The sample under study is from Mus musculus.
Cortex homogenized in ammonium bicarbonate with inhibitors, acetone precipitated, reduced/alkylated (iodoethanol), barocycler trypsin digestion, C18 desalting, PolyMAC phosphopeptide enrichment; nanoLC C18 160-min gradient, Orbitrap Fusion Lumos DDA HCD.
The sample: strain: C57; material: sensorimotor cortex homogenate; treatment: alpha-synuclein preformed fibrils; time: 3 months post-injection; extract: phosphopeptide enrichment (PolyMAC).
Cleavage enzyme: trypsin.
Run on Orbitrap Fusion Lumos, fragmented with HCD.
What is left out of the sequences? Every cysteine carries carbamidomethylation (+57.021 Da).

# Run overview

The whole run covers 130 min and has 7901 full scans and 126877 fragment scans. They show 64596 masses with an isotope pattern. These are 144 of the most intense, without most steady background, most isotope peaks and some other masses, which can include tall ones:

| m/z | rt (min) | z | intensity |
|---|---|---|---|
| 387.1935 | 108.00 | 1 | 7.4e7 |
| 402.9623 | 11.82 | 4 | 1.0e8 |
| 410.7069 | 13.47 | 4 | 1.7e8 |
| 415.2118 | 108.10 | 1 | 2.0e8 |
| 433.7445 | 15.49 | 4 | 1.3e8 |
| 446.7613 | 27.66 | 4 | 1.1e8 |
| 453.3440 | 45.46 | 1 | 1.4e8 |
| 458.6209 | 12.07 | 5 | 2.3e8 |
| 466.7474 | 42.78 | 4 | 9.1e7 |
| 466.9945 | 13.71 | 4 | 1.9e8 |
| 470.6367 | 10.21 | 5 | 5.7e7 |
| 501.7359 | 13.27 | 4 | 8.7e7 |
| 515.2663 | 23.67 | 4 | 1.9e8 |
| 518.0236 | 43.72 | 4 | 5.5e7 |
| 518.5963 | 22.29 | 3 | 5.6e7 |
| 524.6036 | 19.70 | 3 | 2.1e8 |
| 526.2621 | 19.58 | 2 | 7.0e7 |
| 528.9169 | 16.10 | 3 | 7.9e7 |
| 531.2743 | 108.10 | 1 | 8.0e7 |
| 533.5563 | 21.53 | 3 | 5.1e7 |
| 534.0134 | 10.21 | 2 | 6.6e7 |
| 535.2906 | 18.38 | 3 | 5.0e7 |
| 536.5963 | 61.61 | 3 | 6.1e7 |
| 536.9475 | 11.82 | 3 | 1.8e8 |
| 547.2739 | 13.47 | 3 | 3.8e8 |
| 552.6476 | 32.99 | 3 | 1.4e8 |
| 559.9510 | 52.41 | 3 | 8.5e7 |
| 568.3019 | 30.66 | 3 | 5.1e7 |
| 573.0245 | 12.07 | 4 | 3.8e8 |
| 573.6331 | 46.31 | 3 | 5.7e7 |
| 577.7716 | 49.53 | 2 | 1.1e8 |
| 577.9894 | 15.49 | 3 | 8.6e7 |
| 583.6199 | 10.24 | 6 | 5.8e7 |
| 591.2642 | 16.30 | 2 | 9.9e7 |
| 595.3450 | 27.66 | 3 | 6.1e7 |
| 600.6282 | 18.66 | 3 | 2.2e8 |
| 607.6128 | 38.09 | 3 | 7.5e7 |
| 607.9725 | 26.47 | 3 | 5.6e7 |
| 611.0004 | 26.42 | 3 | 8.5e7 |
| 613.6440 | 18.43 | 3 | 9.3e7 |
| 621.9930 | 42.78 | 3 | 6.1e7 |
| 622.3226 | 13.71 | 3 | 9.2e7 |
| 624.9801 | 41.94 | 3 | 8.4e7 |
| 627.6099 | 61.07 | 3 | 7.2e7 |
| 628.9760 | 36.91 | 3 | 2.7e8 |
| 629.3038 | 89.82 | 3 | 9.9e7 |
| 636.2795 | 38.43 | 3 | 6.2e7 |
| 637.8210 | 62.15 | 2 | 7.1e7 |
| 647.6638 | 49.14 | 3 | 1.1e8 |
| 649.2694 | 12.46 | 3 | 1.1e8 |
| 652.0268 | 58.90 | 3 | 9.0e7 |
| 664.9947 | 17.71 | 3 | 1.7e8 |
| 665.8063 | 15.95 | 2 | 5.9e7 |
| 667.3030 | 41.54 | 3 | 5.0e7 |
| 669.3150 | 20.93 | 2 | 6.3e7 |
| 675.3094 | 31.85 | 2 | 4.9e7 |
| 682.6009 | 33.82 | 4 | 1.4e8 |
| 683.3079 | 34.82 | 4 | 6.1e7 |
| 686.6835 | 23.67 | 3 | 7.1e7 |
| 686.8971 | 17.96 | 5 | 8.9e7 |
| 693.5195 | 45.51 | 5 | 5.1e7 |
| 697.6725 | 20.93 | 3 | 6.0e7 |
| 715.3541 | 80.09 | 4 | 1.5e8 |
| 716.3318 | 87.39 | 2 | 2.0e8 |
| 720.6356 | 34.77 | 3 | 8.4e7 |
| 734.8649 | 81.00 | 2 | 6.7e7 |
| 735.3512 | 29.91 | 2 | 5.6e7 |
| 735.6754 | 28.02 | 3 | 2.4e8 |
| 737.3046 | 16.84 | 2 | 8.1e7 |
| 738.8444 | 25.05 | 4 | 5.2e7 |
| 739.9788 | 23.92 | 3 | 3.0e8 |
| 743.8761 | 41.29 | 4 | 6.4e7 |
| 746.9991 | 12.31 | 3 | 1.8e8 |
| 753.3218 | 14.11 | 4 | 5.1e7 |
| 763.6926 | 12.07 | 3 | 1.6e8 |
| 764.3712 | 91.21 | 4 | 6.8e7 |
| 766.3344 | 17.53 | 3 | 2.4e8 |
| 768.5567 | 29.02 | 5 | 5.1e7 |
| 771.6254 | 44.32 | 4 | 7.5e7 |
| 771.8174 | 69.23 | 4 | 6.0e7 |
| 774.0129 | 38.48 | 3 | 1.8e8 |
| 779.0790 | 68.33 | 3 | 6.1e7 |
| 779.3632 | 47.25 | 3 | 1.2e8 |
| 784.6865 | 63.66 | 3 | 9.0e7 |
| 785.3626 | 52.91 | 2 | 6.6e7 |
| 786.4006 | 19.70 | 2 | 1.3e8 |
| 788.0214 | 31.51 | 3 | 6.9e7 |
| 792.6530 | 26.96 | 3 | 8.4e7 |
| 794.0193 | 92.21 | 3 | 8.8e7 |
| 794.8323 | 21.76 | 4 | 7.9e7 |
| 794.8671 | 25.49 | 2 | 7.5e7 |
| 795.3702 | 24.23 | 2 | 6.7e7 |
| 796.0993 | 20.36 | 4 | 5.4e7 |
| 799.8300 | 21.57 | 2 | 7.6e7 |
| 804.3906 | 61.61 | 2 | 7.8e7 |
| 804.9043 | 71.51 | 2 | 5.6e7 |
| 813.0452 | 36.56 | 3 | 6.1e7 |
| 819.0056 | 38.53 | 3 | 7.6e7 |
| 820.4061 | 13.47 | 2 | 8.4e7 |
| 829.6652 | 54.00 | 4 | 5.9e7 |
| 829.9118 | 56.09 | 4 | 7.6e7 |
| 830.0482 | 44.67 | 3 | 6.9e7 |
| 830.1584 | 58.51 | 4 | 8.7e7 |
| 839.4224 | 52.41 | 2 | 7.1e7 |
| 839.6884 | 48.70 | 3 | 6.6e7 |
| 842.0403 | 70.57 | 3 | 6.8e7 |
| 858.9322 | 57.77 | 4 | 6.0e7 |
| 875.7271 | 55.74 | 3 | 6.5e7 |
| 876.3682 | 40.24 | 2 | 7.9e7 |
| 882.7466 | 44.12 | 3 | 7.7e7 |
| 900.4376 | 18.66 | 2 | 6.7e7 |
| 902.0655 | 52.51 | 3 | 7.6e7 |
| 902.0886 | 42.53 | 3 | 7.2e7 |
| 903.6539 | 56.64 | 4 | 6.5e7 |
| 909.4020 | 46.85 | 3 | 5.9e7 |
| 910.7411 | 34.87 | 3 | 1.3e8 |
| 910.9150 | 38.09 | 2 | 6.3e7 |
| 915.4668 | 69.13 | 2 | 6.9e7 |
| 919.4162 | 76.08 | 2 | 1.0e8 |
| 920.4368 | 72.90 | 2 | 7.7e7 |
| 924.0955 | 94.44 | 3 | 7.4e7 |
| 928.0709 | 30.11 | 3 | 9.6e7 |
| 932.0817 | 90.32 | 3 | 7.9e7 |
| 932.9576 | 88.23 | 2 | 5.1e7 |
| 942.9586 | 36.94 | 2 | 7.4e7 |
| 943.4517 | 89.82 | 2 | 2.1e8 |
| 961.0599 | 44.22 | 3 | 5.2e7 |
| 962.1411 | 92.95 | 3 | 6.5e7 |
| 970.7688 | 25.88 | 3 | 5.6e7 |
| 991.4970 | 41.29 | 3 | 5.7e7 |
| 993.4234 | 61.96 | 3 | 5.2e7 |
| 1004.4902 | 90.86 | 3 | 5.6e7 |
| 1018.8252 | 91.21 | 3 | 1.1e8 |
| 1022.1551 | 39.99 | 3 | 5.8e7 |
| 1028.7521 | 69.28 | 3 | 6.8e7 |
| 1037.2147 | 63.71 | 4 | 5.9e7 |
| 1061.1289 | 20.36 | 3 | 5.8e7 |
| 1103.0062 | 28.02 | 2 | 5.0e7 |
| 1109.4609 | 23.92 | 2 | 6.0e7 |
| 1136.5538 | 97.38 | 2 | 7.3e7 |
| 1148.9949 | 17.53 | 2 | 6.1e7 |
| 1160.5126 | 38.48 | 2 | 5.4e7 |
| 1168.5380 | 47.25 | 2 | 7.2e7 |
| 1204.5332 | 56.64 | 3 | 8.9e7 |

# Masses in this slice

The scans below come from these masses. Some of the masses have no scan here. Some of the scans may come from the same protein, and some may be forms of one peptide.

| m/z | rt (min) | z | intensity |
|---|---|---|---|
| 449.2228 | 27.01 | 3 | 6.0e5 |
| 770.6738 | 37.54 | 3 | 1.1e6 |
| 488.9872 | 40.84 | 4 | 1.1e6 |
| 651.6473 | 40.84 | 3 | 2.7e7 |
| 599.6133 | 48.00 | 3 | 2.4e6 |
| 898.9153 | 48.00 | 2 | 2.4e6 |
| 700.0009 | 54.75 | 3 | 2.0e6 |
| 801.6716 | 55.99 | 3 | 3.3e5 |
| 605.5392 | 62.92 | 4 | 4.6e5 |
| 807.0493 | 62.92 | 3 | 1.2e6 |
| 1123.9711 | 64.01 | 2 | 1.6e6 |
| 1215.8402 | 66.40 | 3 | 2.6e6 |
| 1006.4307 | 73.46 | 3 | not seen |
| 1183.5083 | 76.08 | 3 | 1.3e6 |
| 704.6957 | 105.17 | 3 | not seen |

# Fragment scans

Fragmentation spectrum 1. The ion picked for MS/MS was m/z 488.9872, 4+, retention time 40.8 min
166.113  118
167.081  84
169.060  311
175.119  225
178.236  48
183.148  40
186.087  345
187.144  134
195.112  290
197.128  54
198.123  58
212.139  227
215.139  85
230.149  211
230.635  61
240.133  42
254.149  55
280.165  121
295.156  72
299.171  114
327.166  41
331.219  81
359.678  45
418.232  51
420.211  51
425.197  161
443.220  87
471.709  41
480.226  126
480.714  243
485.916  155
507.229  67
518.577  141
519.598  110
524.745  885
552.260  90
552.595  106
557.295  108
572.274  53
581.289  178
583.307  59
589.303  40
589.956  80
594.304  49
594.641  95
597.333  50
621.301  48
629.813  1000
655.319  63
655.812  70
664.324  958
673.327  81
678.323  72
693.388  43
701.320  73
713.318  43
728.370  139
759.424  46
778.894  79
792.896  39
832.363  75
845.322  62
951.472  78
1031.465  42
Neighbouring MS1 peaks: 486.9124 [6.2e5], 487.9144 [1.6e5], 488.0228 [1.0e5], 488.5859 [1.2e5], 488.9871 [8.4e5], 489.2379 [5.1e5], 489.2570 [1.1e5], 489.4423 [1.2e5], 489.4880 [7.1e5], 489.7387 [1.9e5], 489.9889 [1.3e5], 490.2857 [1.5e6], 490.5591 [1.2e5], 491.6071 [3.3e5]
Peak labels: y1 at 175.119, y2 at 331.219, y2^2 at 166.113, y3^2 at 230.635, y4 at 589.303, y4^2 at 295.156, y5^2 at 359.678, y6^2 at 425.197, y8^2 at 524.745, y9^2 at 581.289, y10^2 at 629.813, y10^3 at 420.211, y11^2 at 713.318, y12^3 at 518.577, y13^3 at 552.260, y14^3 at 589.956, b2 at 186.087, b3 at 299.171, y4-NH3 at 572.274, y5-NH3 at 701.320, y6-NH3 at 832.363, y7-NH3^2 at 480.714, y8-NH3 at 1031.465, y10-NH3^2 at 621.301, y11-H3PO4^2 at 664.324, y12-H3PO4^2 at 728.370, y13-H3PO4^2 at 778.894, b2-NH3 at 169.060, b6-H3PO4 at 597.333, internal LT-CO at 187.144, internal LT-H2O at 197.128, internal TK-H2O at 212.139, internal LT at 215.139, internal TK at 230.149, y13^3 M+1 at 552.595
Match: GQLTKS(+79.97)PLAQMEEERR [secure, 99%]
From: Septin-7 (Septin7, O55131)

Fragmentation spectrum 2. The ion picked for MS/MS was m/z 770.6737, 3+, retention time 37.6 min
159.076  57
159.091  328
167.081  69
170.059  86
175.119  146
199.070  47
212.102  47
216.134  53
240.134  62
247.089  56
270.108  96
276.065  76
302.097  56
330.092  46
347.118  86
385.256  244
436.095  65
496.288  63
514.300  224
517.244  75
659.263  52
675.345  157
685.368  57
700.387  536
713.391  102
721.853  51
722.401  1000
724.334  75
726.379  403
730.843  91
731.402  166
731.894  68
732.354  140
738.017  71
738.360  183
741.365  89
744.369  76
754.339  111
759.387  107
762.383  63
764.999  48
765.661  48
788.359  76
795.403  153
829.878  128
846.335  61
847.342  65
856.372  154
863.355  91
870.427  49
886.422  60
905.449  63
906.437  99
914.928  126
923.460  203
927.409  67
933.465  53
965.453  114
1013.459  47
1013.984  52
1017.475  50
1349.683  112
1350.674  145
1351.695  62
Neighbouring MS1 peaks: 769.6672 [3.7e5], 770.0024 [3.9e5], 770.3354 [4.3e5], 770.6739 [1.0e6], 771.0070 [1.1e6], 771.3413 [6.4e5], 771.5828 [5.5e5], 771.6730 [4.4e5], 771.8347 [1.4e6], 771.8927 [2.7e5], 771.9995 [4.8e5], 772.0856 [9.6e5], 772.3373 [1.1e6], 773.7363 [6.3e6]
Peak labels: y1 at 175.119, y3 at 385.256, y4 at 514.300, y6 at 726.379, y12^2 at 724.334, b2 at 347.118, b6 at 863.355, y4-H2O at 496.288, y7-H3PO4 at 795.403, y8-H3PO4 at 923.460, y12-H3PO4 at 1349.683, y12-H3PO4^2 at 675.345, y13-H3PO4^2 at 731.894, y16-H3PO4^2 at 933.465, b6-NH3 at 846.335, p-H3PO4^3 at 738.017, p-NH3^3 at 764.999, internal CDC at 436.095, internal DCKL at 517.244, W immonium at 159.091, b6-NH3 M+1 at 847.342
Match: WCDCKLPNSKQS(+79.97)PDEPLR [secure, 99%]
From: TAR DNA-binding protein 43 (Tardbp, Q921F2)

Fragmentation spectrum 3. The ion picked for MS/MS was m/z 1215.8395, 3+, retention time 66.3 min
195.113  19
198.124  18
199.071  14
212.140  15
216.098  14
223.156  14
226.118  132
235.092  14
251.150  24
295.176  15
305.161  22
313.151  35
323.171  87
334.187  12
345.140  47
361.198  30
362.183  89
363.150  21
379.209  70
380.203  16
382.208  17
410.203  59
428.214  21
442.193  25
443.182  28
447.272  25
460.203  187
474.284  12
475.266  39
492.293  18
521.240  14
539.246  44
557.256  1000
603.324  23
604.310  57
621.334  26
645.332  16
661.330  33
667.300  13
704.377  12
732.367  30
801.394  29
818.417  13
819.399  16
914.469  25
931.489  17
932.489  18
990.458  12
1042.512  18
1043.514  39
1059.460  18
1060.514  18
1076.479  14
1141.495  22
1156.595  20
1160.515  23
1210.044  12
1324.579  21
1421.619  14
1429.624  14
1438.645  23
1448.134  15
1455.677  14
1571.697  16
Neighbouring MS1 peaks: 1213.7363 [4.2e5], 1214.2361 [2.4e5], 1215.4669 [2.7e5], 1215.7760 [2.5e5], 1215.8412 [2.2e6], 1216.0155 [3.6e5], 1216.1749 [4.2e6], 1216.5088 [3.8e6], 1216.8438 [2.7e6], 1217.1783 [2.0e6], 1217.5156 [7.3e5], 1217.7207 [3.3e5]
Peak labels: y2 at 235.092, y3 at 363.150, y4 at 460.203, y5 at 557.256, b3 at 379.209, b4 at 492.293, b5 at 621.334, y3-H2O at 345.140, y4-H2O at 442.193, y4-NH3 at 443.182, y5-H2O at 539.246, y6-H2O at 667.300, b3-H2O at 361.198, b3-NH3 at 362.183, b4-H2O at 474.284, b4-NH3 at 475.266, b5-H2O at 603.324, b5-NH3 at 604.310, b6-NH3 at 661.330, b7-NH3 at 732.367, b8-H3PO4 at 818.417, b10-NH3 at 1141.495, internal PP at 195.113, internal QP-CO at 198.124, internal QS at 216.098, internal LH-CO at 223.156, internal QP at 226.118, internal LH at 251.150, internal PQS at 313.151, internal QPP at 323.171, internal PPQS at 410.203
Match: QLHIEGAS(+79.97)LELSDDDTESKTS(+79.97)DVNDTQPPQSE [outside chance, 10%]; or QLHIEGAS(+79.97)LELSDDDTES(+79.97)KTSDVNDTQPPQSE [outside chance, 10%]; or QLHIEGASLELS(+79.97)DDDTESKTS(+79.97)DVNDTQPPQSE [outside chance, 10%]; or QLHIEGASLELSDDDTES(+79.97)KTS(+79.97)DVNDTQPPQSE [outside chance, 10%]
The site of the modification is ambiguous.
From: Myosin-10 (Myh10, Q61879), if the peptide is right

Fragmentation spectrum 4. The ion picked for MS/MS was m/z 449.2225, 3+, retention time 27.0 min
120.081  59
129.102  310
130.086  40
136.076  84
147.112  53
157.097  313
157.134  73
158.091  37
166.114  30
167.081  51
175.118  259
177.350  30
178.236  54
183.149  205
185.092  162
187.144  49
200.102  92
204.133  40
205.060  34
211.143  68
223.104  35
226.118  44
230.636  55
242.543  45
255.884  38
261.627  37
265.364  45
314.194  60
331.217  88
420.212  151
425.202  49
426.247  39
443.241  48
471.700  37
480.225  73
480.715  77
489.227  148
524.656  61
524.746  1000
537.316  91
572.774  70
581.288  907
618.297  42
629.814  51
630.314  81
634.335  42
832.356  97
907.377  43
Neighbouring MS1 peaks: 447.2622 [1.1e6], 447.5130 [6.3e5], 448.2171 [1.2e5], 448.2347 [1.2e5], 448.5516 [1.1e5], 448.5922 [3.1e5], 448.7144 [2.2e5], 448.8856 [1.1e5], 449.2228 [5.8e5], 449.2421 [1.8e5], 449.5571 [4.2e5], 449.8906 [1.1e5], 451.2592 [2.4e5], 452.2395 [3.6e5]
Against scan 1, the neutral mass is about 607.27 Da lighter. Recurring here: that scan's y2, y2^2, y3^2, y6^2, y8^2, y9^2, y10^2 and y10^3.
Peak labels: y1 at 175.118, y2 at 331.217, y2^2 at 166.114, y3^2 at 230.636, y6^2 at 425.202, y7^2 at 489.227, y8^2 at 524.746, y9^2 at 581.288, y10^2 at 629.814, y10^3 at 420.212, b2 at 185.092, y1-NH3 at 158.091, y2-NH3 at 314.194, y3-NH3 at 443.241, y6-NH3 at 832.356, y7-H2O^2 at 480.225, y7-NH3^2 at 480.715, y9-NH3^2 at 572.774, b2-H2O at 167.081, a2 at 157.097, internal PL-CO at 183.149, internal AQ at 200.102, internal PL at 211.143
Match: SPLAQMEEERR [secure, 99%]
From: Septin-7 (Septin7, O55131)

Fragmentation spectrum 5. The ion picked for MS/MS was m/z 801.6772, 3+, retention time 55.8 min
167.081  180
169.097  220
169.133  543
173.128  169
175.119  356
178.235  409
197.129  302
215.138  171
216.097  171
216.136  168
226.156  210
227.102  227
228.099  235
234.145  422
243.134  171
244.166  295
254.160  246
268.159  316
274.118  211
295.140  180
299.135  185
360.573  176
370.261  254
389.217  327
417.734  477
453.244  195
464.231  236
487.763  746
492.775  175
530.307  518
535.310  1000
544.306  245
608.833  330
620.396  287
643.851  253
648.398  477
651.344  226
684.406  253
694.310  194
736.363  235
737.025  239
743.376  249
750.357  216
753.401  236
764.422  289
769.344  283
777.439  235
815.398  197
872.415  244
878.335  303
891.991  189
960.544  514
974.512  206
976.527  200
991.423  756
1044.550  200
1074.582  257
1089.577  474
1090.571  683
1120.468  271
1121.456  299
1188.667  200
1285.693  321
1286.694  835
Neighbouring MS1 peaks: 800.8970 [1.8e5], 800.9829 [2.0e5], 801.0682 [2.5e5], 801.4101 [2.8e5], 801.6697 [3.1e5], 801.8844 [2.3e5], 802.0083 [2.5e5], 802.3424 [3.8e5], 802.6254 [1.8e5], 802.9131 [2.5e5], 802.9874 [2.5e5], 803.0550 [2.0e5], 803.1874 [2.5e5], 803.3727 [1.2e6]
Peak labels: y2 at 234.145, y4 at 464.231, b4 at 535.310, b4^2 at 268.159, b5 at 648.398, b6 at 777.439, b6^2 at 389.217, b7^2 at 417.734, b8^2 at 453.244, y2-H2O at 216.136, y8-H3PO4 at 878.335, y9-H3PO4 at 991.423, y10-H3PO4 at 1120.468, b9-H3PO4 at 974.512, b9-H3PO4^2 at 487.763, b10-H3PO4^2 at 544.306, b11-H3PO4^2 at 608.833, a3 at 370.261, a5 at 620.396
Match: RQLHIEGAS(+79.97)LELS(+79.97)DDDTESK [probable, 95%]
From: Myosin-10 (Myh10, Q61879)

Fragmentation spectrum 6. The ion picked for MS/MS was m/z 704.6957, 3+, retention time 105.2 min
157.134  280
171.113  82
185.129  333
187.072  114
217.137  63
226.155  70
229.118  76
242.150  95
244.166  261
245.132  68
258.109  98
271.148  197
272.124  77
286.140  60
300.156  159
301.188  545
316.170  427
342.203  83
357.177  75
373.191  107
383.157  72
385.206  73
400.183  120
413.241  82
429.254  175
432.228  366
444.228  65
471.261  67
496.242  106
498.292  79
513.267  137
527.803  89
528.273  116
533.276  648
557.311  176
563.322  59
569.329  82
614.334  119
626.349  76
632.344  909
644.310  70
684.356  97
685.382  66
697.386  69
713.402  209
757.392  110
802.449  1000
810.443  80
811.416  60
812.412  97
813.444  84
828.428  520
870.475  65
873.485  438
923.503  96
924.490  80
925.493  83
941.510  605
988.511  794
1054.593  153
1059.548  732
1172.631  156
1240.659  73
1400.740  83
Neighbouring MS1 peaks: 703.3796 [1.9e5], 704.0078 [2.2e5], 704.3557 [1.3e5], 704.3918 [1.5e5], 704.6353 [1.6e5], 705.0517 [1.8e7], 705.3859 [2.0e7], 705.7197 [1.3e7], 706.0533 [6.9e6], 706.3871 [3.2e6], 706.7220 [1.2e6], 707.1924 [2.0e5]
Peak labels: y3 at 301.188, y13^2 at 757.392, b2 at 187.072, b3 at 300.156, b10 at 1054.593, b10^2 at 527.803
Match: EGLEGLVLKDVKGTY(+79.97)EPGK [uncertain, 40%]; or EGLEGLVLKDVKGT(+79.97)YEPGK [outside chance, 5%]
The site of the modification is ambiguous.
From: DNA ligase 3 (Lig3, P97386), if the peptide is right

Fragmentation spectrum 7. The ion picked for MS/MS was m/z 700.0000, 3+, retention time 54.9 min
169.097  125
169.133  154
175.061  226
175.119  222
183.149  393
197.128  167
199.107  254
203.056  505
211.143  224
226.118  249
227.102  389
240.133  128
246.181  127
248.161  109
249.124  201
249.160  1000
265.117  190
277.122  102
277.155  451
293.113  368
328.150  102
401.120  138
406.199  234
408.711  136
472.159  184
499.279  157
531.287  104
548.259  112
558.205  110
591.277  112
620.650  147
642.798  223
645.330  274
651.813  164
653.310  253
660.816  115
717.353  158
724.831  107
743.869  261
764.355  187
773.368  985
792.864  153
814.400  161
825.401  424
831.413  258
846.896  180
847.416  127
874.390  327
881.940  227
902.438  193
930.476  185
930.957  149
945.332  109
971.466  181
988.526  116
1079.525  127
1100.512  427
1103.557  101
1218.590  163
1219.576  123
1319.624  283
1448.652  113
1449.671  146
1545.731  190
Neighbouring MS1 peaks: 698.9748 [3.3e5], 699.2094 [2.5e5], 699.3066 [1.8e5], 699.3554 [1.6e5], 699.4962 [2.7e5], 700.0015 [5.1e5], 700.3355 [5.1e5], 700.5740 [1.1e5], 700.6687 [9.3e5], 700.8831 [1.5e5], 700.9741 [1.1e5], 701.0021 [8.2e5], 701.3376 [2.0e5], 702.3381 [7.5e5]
Peak labels: y2 at 246.181, y8 at 988.526, y9 at 1103.557, y10 at 1218.590, y11 at 1319.624, y12 at 1448.652, y12^2 at 724.831, y13 at 1545.731, y13^2 at 773.368, y14^2 at 846.896, b2 at 277.155, b3 at 406.199, y11-NH3^2 at 651.813, y13-H2O^2 at 764.355, a2 at 249.160, internal PET at 328.150, internal PETDD at 558.205
Match: IYEFPETDDEEENKLVK [secure, 99%]
From: Septin-7 (Septin7, O55131)

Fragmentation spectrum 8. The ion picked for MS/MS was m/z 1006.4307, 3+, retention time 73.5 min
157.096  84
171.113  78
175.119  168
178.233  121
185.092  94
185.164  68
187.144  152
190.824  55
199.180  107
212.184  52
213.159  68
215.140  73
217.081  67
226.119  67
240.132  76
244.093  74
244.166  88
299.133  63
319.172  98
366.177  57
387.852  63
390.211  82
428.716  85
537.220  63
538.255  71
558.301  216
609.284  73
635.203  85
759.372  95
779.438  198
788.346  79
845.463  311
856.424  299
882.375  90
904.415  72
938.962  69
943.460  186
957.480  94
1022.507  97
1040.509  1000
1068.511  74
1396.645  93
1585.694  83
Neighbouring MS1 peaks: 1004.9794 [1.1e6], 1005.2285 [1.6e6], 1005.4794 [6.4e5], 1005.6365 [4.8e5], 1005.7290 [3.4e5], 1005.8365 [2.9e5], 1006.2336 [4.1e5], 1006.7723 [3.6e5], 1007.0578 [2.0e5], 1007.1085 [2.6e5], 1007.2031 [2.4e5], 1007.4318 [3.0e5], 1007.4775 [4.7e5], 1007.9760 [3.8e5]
Peak labels: y1 at 175.119, y3 at 319.172, y4 at 390.211, y6 at 558.301, y8 at 759.372, y9 at 856.424, y9^2 at 428.716, y10 at 943.460, y11 at 1040.509, b2 at 215.140, b8 at 904.415, y11-H2O at 1022.507, a2 at 187.144, internal PS-CO at 157.096, internal PS at 185.092, internal PAA at 240.132, internal EN at 244.093, internal SPN at 299.133, internal PS(+79.97)PTGD at 635.203
Match: TISIDENMEPS(+79.97)PTGDFYPSPNSPAAGSR [favoured, 65%]; or TIS(+79.97)IDENMEPSPTGDFYPSPNSPAAGSR [outside chance, 15%]; or TISIDENMEPSPT(+79.97)GDFYPSPNSPAAGSR [outside chance, 5%]
The site of the modification is ambiguous.
From: Nuclear factor 1 B-type (Nfib, P97863)

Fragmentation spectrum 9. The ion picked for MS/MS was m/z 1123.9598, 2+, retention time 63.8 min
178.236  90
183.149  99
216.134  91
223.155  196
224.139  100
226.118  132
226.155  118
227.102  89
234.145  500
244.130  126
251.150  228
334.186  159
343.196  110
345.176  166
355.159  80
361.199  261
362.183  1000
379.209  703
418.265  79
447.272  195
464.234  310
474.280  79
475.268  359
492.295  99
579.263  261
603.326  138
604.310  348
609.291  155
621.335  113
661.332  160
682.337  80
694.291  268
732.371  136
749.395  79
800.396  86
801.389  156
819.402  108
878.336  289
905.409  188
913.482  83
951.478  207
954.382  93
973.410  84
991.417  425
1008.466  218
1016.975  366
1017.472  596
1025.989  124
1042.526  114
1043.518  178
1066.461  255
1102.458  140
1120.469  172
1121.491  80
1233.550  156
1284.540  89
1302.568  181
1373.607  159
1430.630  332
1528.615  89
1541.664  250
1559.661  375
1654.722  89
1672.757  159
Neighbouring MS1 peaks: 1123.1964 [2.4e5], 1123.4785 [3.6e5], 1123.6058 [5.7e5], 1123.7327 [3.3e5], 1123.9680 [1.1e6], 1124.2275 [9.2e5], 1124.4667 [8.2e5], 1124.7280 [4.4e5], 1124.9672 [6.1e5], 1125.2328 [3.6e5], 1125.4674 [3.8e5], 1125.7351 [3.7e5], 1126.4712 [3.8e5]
Against scan 5, the neutral mass is about 156.10 Da lighter. Shared peaks include scan 5's y2 and y4. Shifted by that mass: scan 5's b4 to 379.209 (b3 here), b5 to 492.295 (b4 here), b6 to 621.335 (b5 here).
Peak labels: y2 at 234.145, y4 at 464.234, y5 at 579.263, y6 at 694.291, b3 at 379.209, b4 at 492.295, b5 at 621.335, b7 at 749.395, y2-H2O at 216.134, y3-H2O at 345.176, y8-H3PO4 at 878.336, y9-H3PO4 at 991.417, y10-H3PO4 at 1120.469, y11-H3PO4 at 1233.550, y14-H3PO4 at 1528.615, b2-H2O at 224.139, b3-H2O at 361.199, b3-NH3 at 362.183, b4-H2O at 474.280, b4-NH3 at 475.268, b5-H2O at 603.326, b5-NH3 at 604.310, b6-NH3 at 661.332, b7-NH3 at 732.371, internal LH-CO at 223.155, internal LH at 251.150
Match: QLHIEGAS(+79.97)LELS(+79.97)DDDTESK [secure, 99%]
From: Myosin-10 (Myh10, Q61879)

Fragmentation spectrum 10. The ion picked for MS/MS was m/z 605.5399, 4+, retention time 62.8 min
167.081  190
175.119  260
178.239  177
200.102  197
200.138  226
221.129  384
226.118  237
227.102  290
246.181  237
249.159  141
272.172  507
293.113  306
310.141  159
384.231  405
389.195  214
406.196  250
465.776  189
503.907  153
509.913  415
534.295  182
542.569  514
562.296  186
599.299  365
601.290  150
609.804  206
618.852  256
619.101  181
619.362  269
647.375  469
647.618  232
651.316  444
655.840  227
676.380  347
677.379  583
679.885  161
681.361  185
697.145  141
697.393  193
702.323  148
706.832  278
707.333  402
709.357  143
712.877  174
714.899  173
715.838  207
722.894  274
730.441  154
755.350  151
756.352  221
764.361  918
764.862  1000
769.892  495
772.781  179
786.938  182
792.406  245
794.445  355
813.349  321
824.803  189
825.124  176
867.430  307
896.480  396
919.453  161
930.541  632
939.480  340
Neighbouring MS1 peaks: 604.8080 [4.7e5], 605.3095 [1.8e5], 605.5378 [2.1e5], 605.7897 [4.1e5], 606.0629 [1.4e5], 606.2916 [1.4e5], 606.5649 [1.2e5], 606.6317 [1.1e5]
Peak labels: y2 at 246.181, y6 at 730.441, y10^2 at 609.804, y13^2 at 813.349, y13^3 at 542.569, b5 at 647.375, b6 at 794.445, b9^2 at 601.290, y11-H3PO4^2 at 651.316, y12-H3PO4^2 at 715.838, y13-H3PO4^2 at 764.361, internal IYE at 406.196, internal KIYE at 534.295, y13-H3PO4^2 M+1 at 764.862
Match: IKIYEFPET(+79.97)DDEEENKLVK [probable, 90%]
From: Septin-7 (Septin7, O55131)

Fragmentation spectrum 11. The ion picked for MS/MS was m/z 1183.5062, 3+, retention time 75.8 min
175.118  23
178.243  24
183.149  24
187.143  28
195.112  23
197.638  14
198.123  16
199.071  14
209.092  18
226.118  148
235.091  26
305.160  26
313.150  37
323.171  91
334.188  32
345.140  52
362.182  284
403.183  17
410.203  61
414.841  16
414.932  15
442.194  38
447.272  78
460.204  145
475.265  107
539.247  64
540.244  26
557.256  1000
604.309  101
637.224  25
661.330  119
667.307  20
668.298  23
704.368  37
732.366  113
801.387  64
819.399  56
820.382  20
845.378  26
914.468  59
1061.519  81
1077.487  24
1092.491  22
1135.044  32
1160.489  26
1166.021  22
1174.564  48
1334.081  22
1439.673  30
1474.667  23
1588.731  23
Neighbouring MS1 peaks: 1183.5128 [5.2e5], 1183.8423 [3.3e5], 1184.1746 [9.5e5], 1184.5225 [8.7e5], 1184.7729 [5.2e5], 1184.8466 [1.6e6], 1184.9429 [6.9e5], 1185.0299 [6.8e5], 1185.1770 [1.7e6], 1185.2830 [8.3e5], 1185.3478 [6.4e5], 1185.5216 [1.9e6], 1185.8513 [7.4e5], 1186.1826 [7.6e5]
Peak labels: y2 at 235.091, y4 at 460.204, y5 at 557.256, b3 at 362.182, b4 at 475.265, b5 at 604.309, b6 at 661.330, b7 at 732.366, b8 at 819.399, b8^2 at 410.203, b10 at 1061.519, b21^2 at 1160.489, y3-H2O at 345.140, y4-H2O at 442.194, y5-H2O at 539.247, y6-H2O at 667.307, b8-H2O at 801.387, b9-H2O at 914.468, b16-H3PO4^2 at 845.378, a3 at 334.188, a4 at 447.272, a7 at 704.368, internal PP at 195.112, internal QP-CO at 198.123, internal QP at 226.118, internal PQS at 313.150, internal QPP at 323.171, internal TSDV at 403.183
Match: (-17.03)-QLHIEGASLELS(+79.97)DDDTESKTSDVNDTQPPQSE [outside chance, 25%]; or (-17.03)-QLHIEGASLELSDDDT(+79.97)ESKTSDVNDTQPPQSE [outside chance, 20%]; or (-17.03)-QLHIEGASLELSDDDTESKTS(+79.97)DVNDTQPPQSE [outside chance, 15%]; or (-17.03)-QLHIEGASLELSDDDTES(+79.97)KTSDVNDTQPPQSE [outside chance, 15%]
The site of the modification is ambiguous.
From: Myosin-10 (Myh10, Q61879), if the peptide is right

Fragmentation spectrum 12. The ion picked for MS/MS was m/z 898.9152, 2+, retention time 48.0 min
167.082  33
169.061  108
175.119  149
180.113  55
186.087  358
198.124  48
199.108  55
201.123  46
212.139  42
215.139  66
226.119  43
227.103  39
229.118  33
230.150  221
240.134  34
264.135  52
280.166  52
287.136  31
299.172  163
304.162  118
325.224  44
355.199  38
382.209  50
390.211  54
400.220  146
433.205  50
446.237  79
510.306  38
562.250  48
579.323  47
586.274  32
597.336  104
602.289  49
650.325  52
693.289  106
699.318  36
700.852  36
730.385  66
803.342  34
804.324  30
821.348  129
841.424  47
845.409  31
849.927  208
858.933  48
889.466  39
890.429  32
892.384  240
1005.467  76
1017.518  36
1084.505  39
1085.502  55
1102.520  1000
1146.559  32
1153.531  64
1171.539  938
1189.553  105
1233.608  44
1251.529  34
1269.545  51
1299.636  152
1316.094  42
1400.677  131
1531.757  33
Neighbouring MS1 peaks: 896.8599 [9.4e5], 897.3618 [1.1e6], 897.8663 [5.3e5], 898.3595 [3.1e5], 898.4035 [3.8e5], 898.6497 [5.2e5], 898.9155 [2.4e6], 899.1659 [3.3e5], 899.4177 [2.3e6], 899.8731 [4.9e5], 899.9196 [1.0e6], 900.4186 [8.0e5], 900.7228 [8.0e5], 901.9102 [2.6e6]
Against scan 1, the neutral mass is about 156.10 Da lighter. Shared peaks include that scan's b2, b3 and y1. Shifted by that mass: scan 1's y4 to 433.205 (y3 here).
Peak labels: y1 at 175.119, y2 at 304.162, y3 at 433.205, y4 at 562.250, y5 at 693.289, y6 at 821.348, y7 at 892.384, y8 at 1005.467, y9 at 1102.520, y11^2 at 699.318, b2 at 186.087, b3 at 299.172, b4 at 400.220, y2-NH3 at 287.136, y6-H2O at 803.342, y6-NH3 at 804.324, y9-H2O at 1084.505, y9-NH3 at 1085.502, y10-H3PO4 at 1171.539, y10-H3PO4^2 at 586.274, y11-H3PO4 at 1299.636, y11-H3PO4^2 at 650.325, y12-H3PO4 at 1400.677, y12-H3PO4^2 at 700.852, b2-NH3 at 169.061, b4-H2O at 382.209, b5-H2O at 510.306, b6-H3PO4 at 597.336, p-H3PO4^2 at 849.927, internal TK-H2O at 212.139, internal LT at 215.139, internal TK at 230.150
Match: GQLTKS(+79.97)PLAQMEEER [secure, 99%]
From: Septin-7 (Septin7, O55131)

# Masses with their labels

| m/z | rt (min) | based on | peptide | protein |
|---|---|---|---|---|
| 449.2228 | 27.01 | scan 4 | SPLAQMEEERR | Septin7 |
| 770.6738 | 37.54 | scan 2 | WCDCKLPNSKQS(+79.97)PDEPLR | Tardbp |
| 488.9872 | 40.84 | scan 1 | GQLTKS(+79.97)PLAQMEEERR | Septin7 |
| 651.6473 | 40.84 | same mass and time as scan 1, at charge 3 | GQLTKS(+79.97)PLAQMEEERR | Septin7 |
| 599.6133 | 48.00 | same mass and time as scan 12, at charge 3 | GQLTKS(+79.97)PLAQMEEER | Septin7 |
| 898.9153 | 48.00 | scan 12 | GQLTKS(+79.97)PLAQMEEER | Septin7 |
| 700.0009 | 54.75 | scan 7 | IYEFPETDDEEENKLVK | Septin7 |
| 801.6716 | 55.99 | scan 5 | RQLHIEGAS(+79.97)LELS(+79.97)DDDTESK | Myh10 |
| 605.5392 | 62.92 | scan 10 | IKIYEFPET(+79.97)DDEEENKLVK | Septin7 |
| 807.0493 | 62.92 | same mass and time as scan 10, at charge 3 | IKIYEFPET(+79.97)DDEEENKLVK | Septin7 |
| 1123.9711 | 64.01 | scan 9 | QLHIEGAS(+79.97)LELS(+79.97)DDDTESK | Myh10 |
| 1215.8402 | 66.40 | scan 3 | QLHIEGAS(+79.97)LELSDDDTESKTS(+79.97)DVNDTQPPQSE (only a guess) | Myh10, if the peptide is right |
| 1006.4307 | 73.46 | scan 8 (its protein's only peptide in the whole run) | TISIDENMEPS(+79.97)PTGDFYPSPNSPAAGSR (site uncertain) | Nfib (rests on one peptide) |
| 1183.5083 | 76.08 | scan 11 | (-17.03)-QLHIEGASLELS(+79.97)DDDTESKTSDVNDTQPPQSE (only a guess) | Myh10, if the peptide is right |
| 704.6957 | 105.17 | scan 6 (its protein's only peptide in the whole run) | EGLEGLVLKDVKGTY(+79.97)EPGK (only a guess) | Lig3, if the peptide is right (rests on one peptide) |

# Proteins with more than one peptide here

- Scans 1, 4, 7, 10 and 12: 5 peptides of Septin-7 (Septin7, O55131). These scans cover residues 219-237 and 328-343 of its 436 residues.
- Scans 5 and 9: 2 peptides of Myosin-10 (Myh10, Q61879). These scans cover residues 1944-1963 of its 1976 residues. Scans 3 and 11 may belong here too.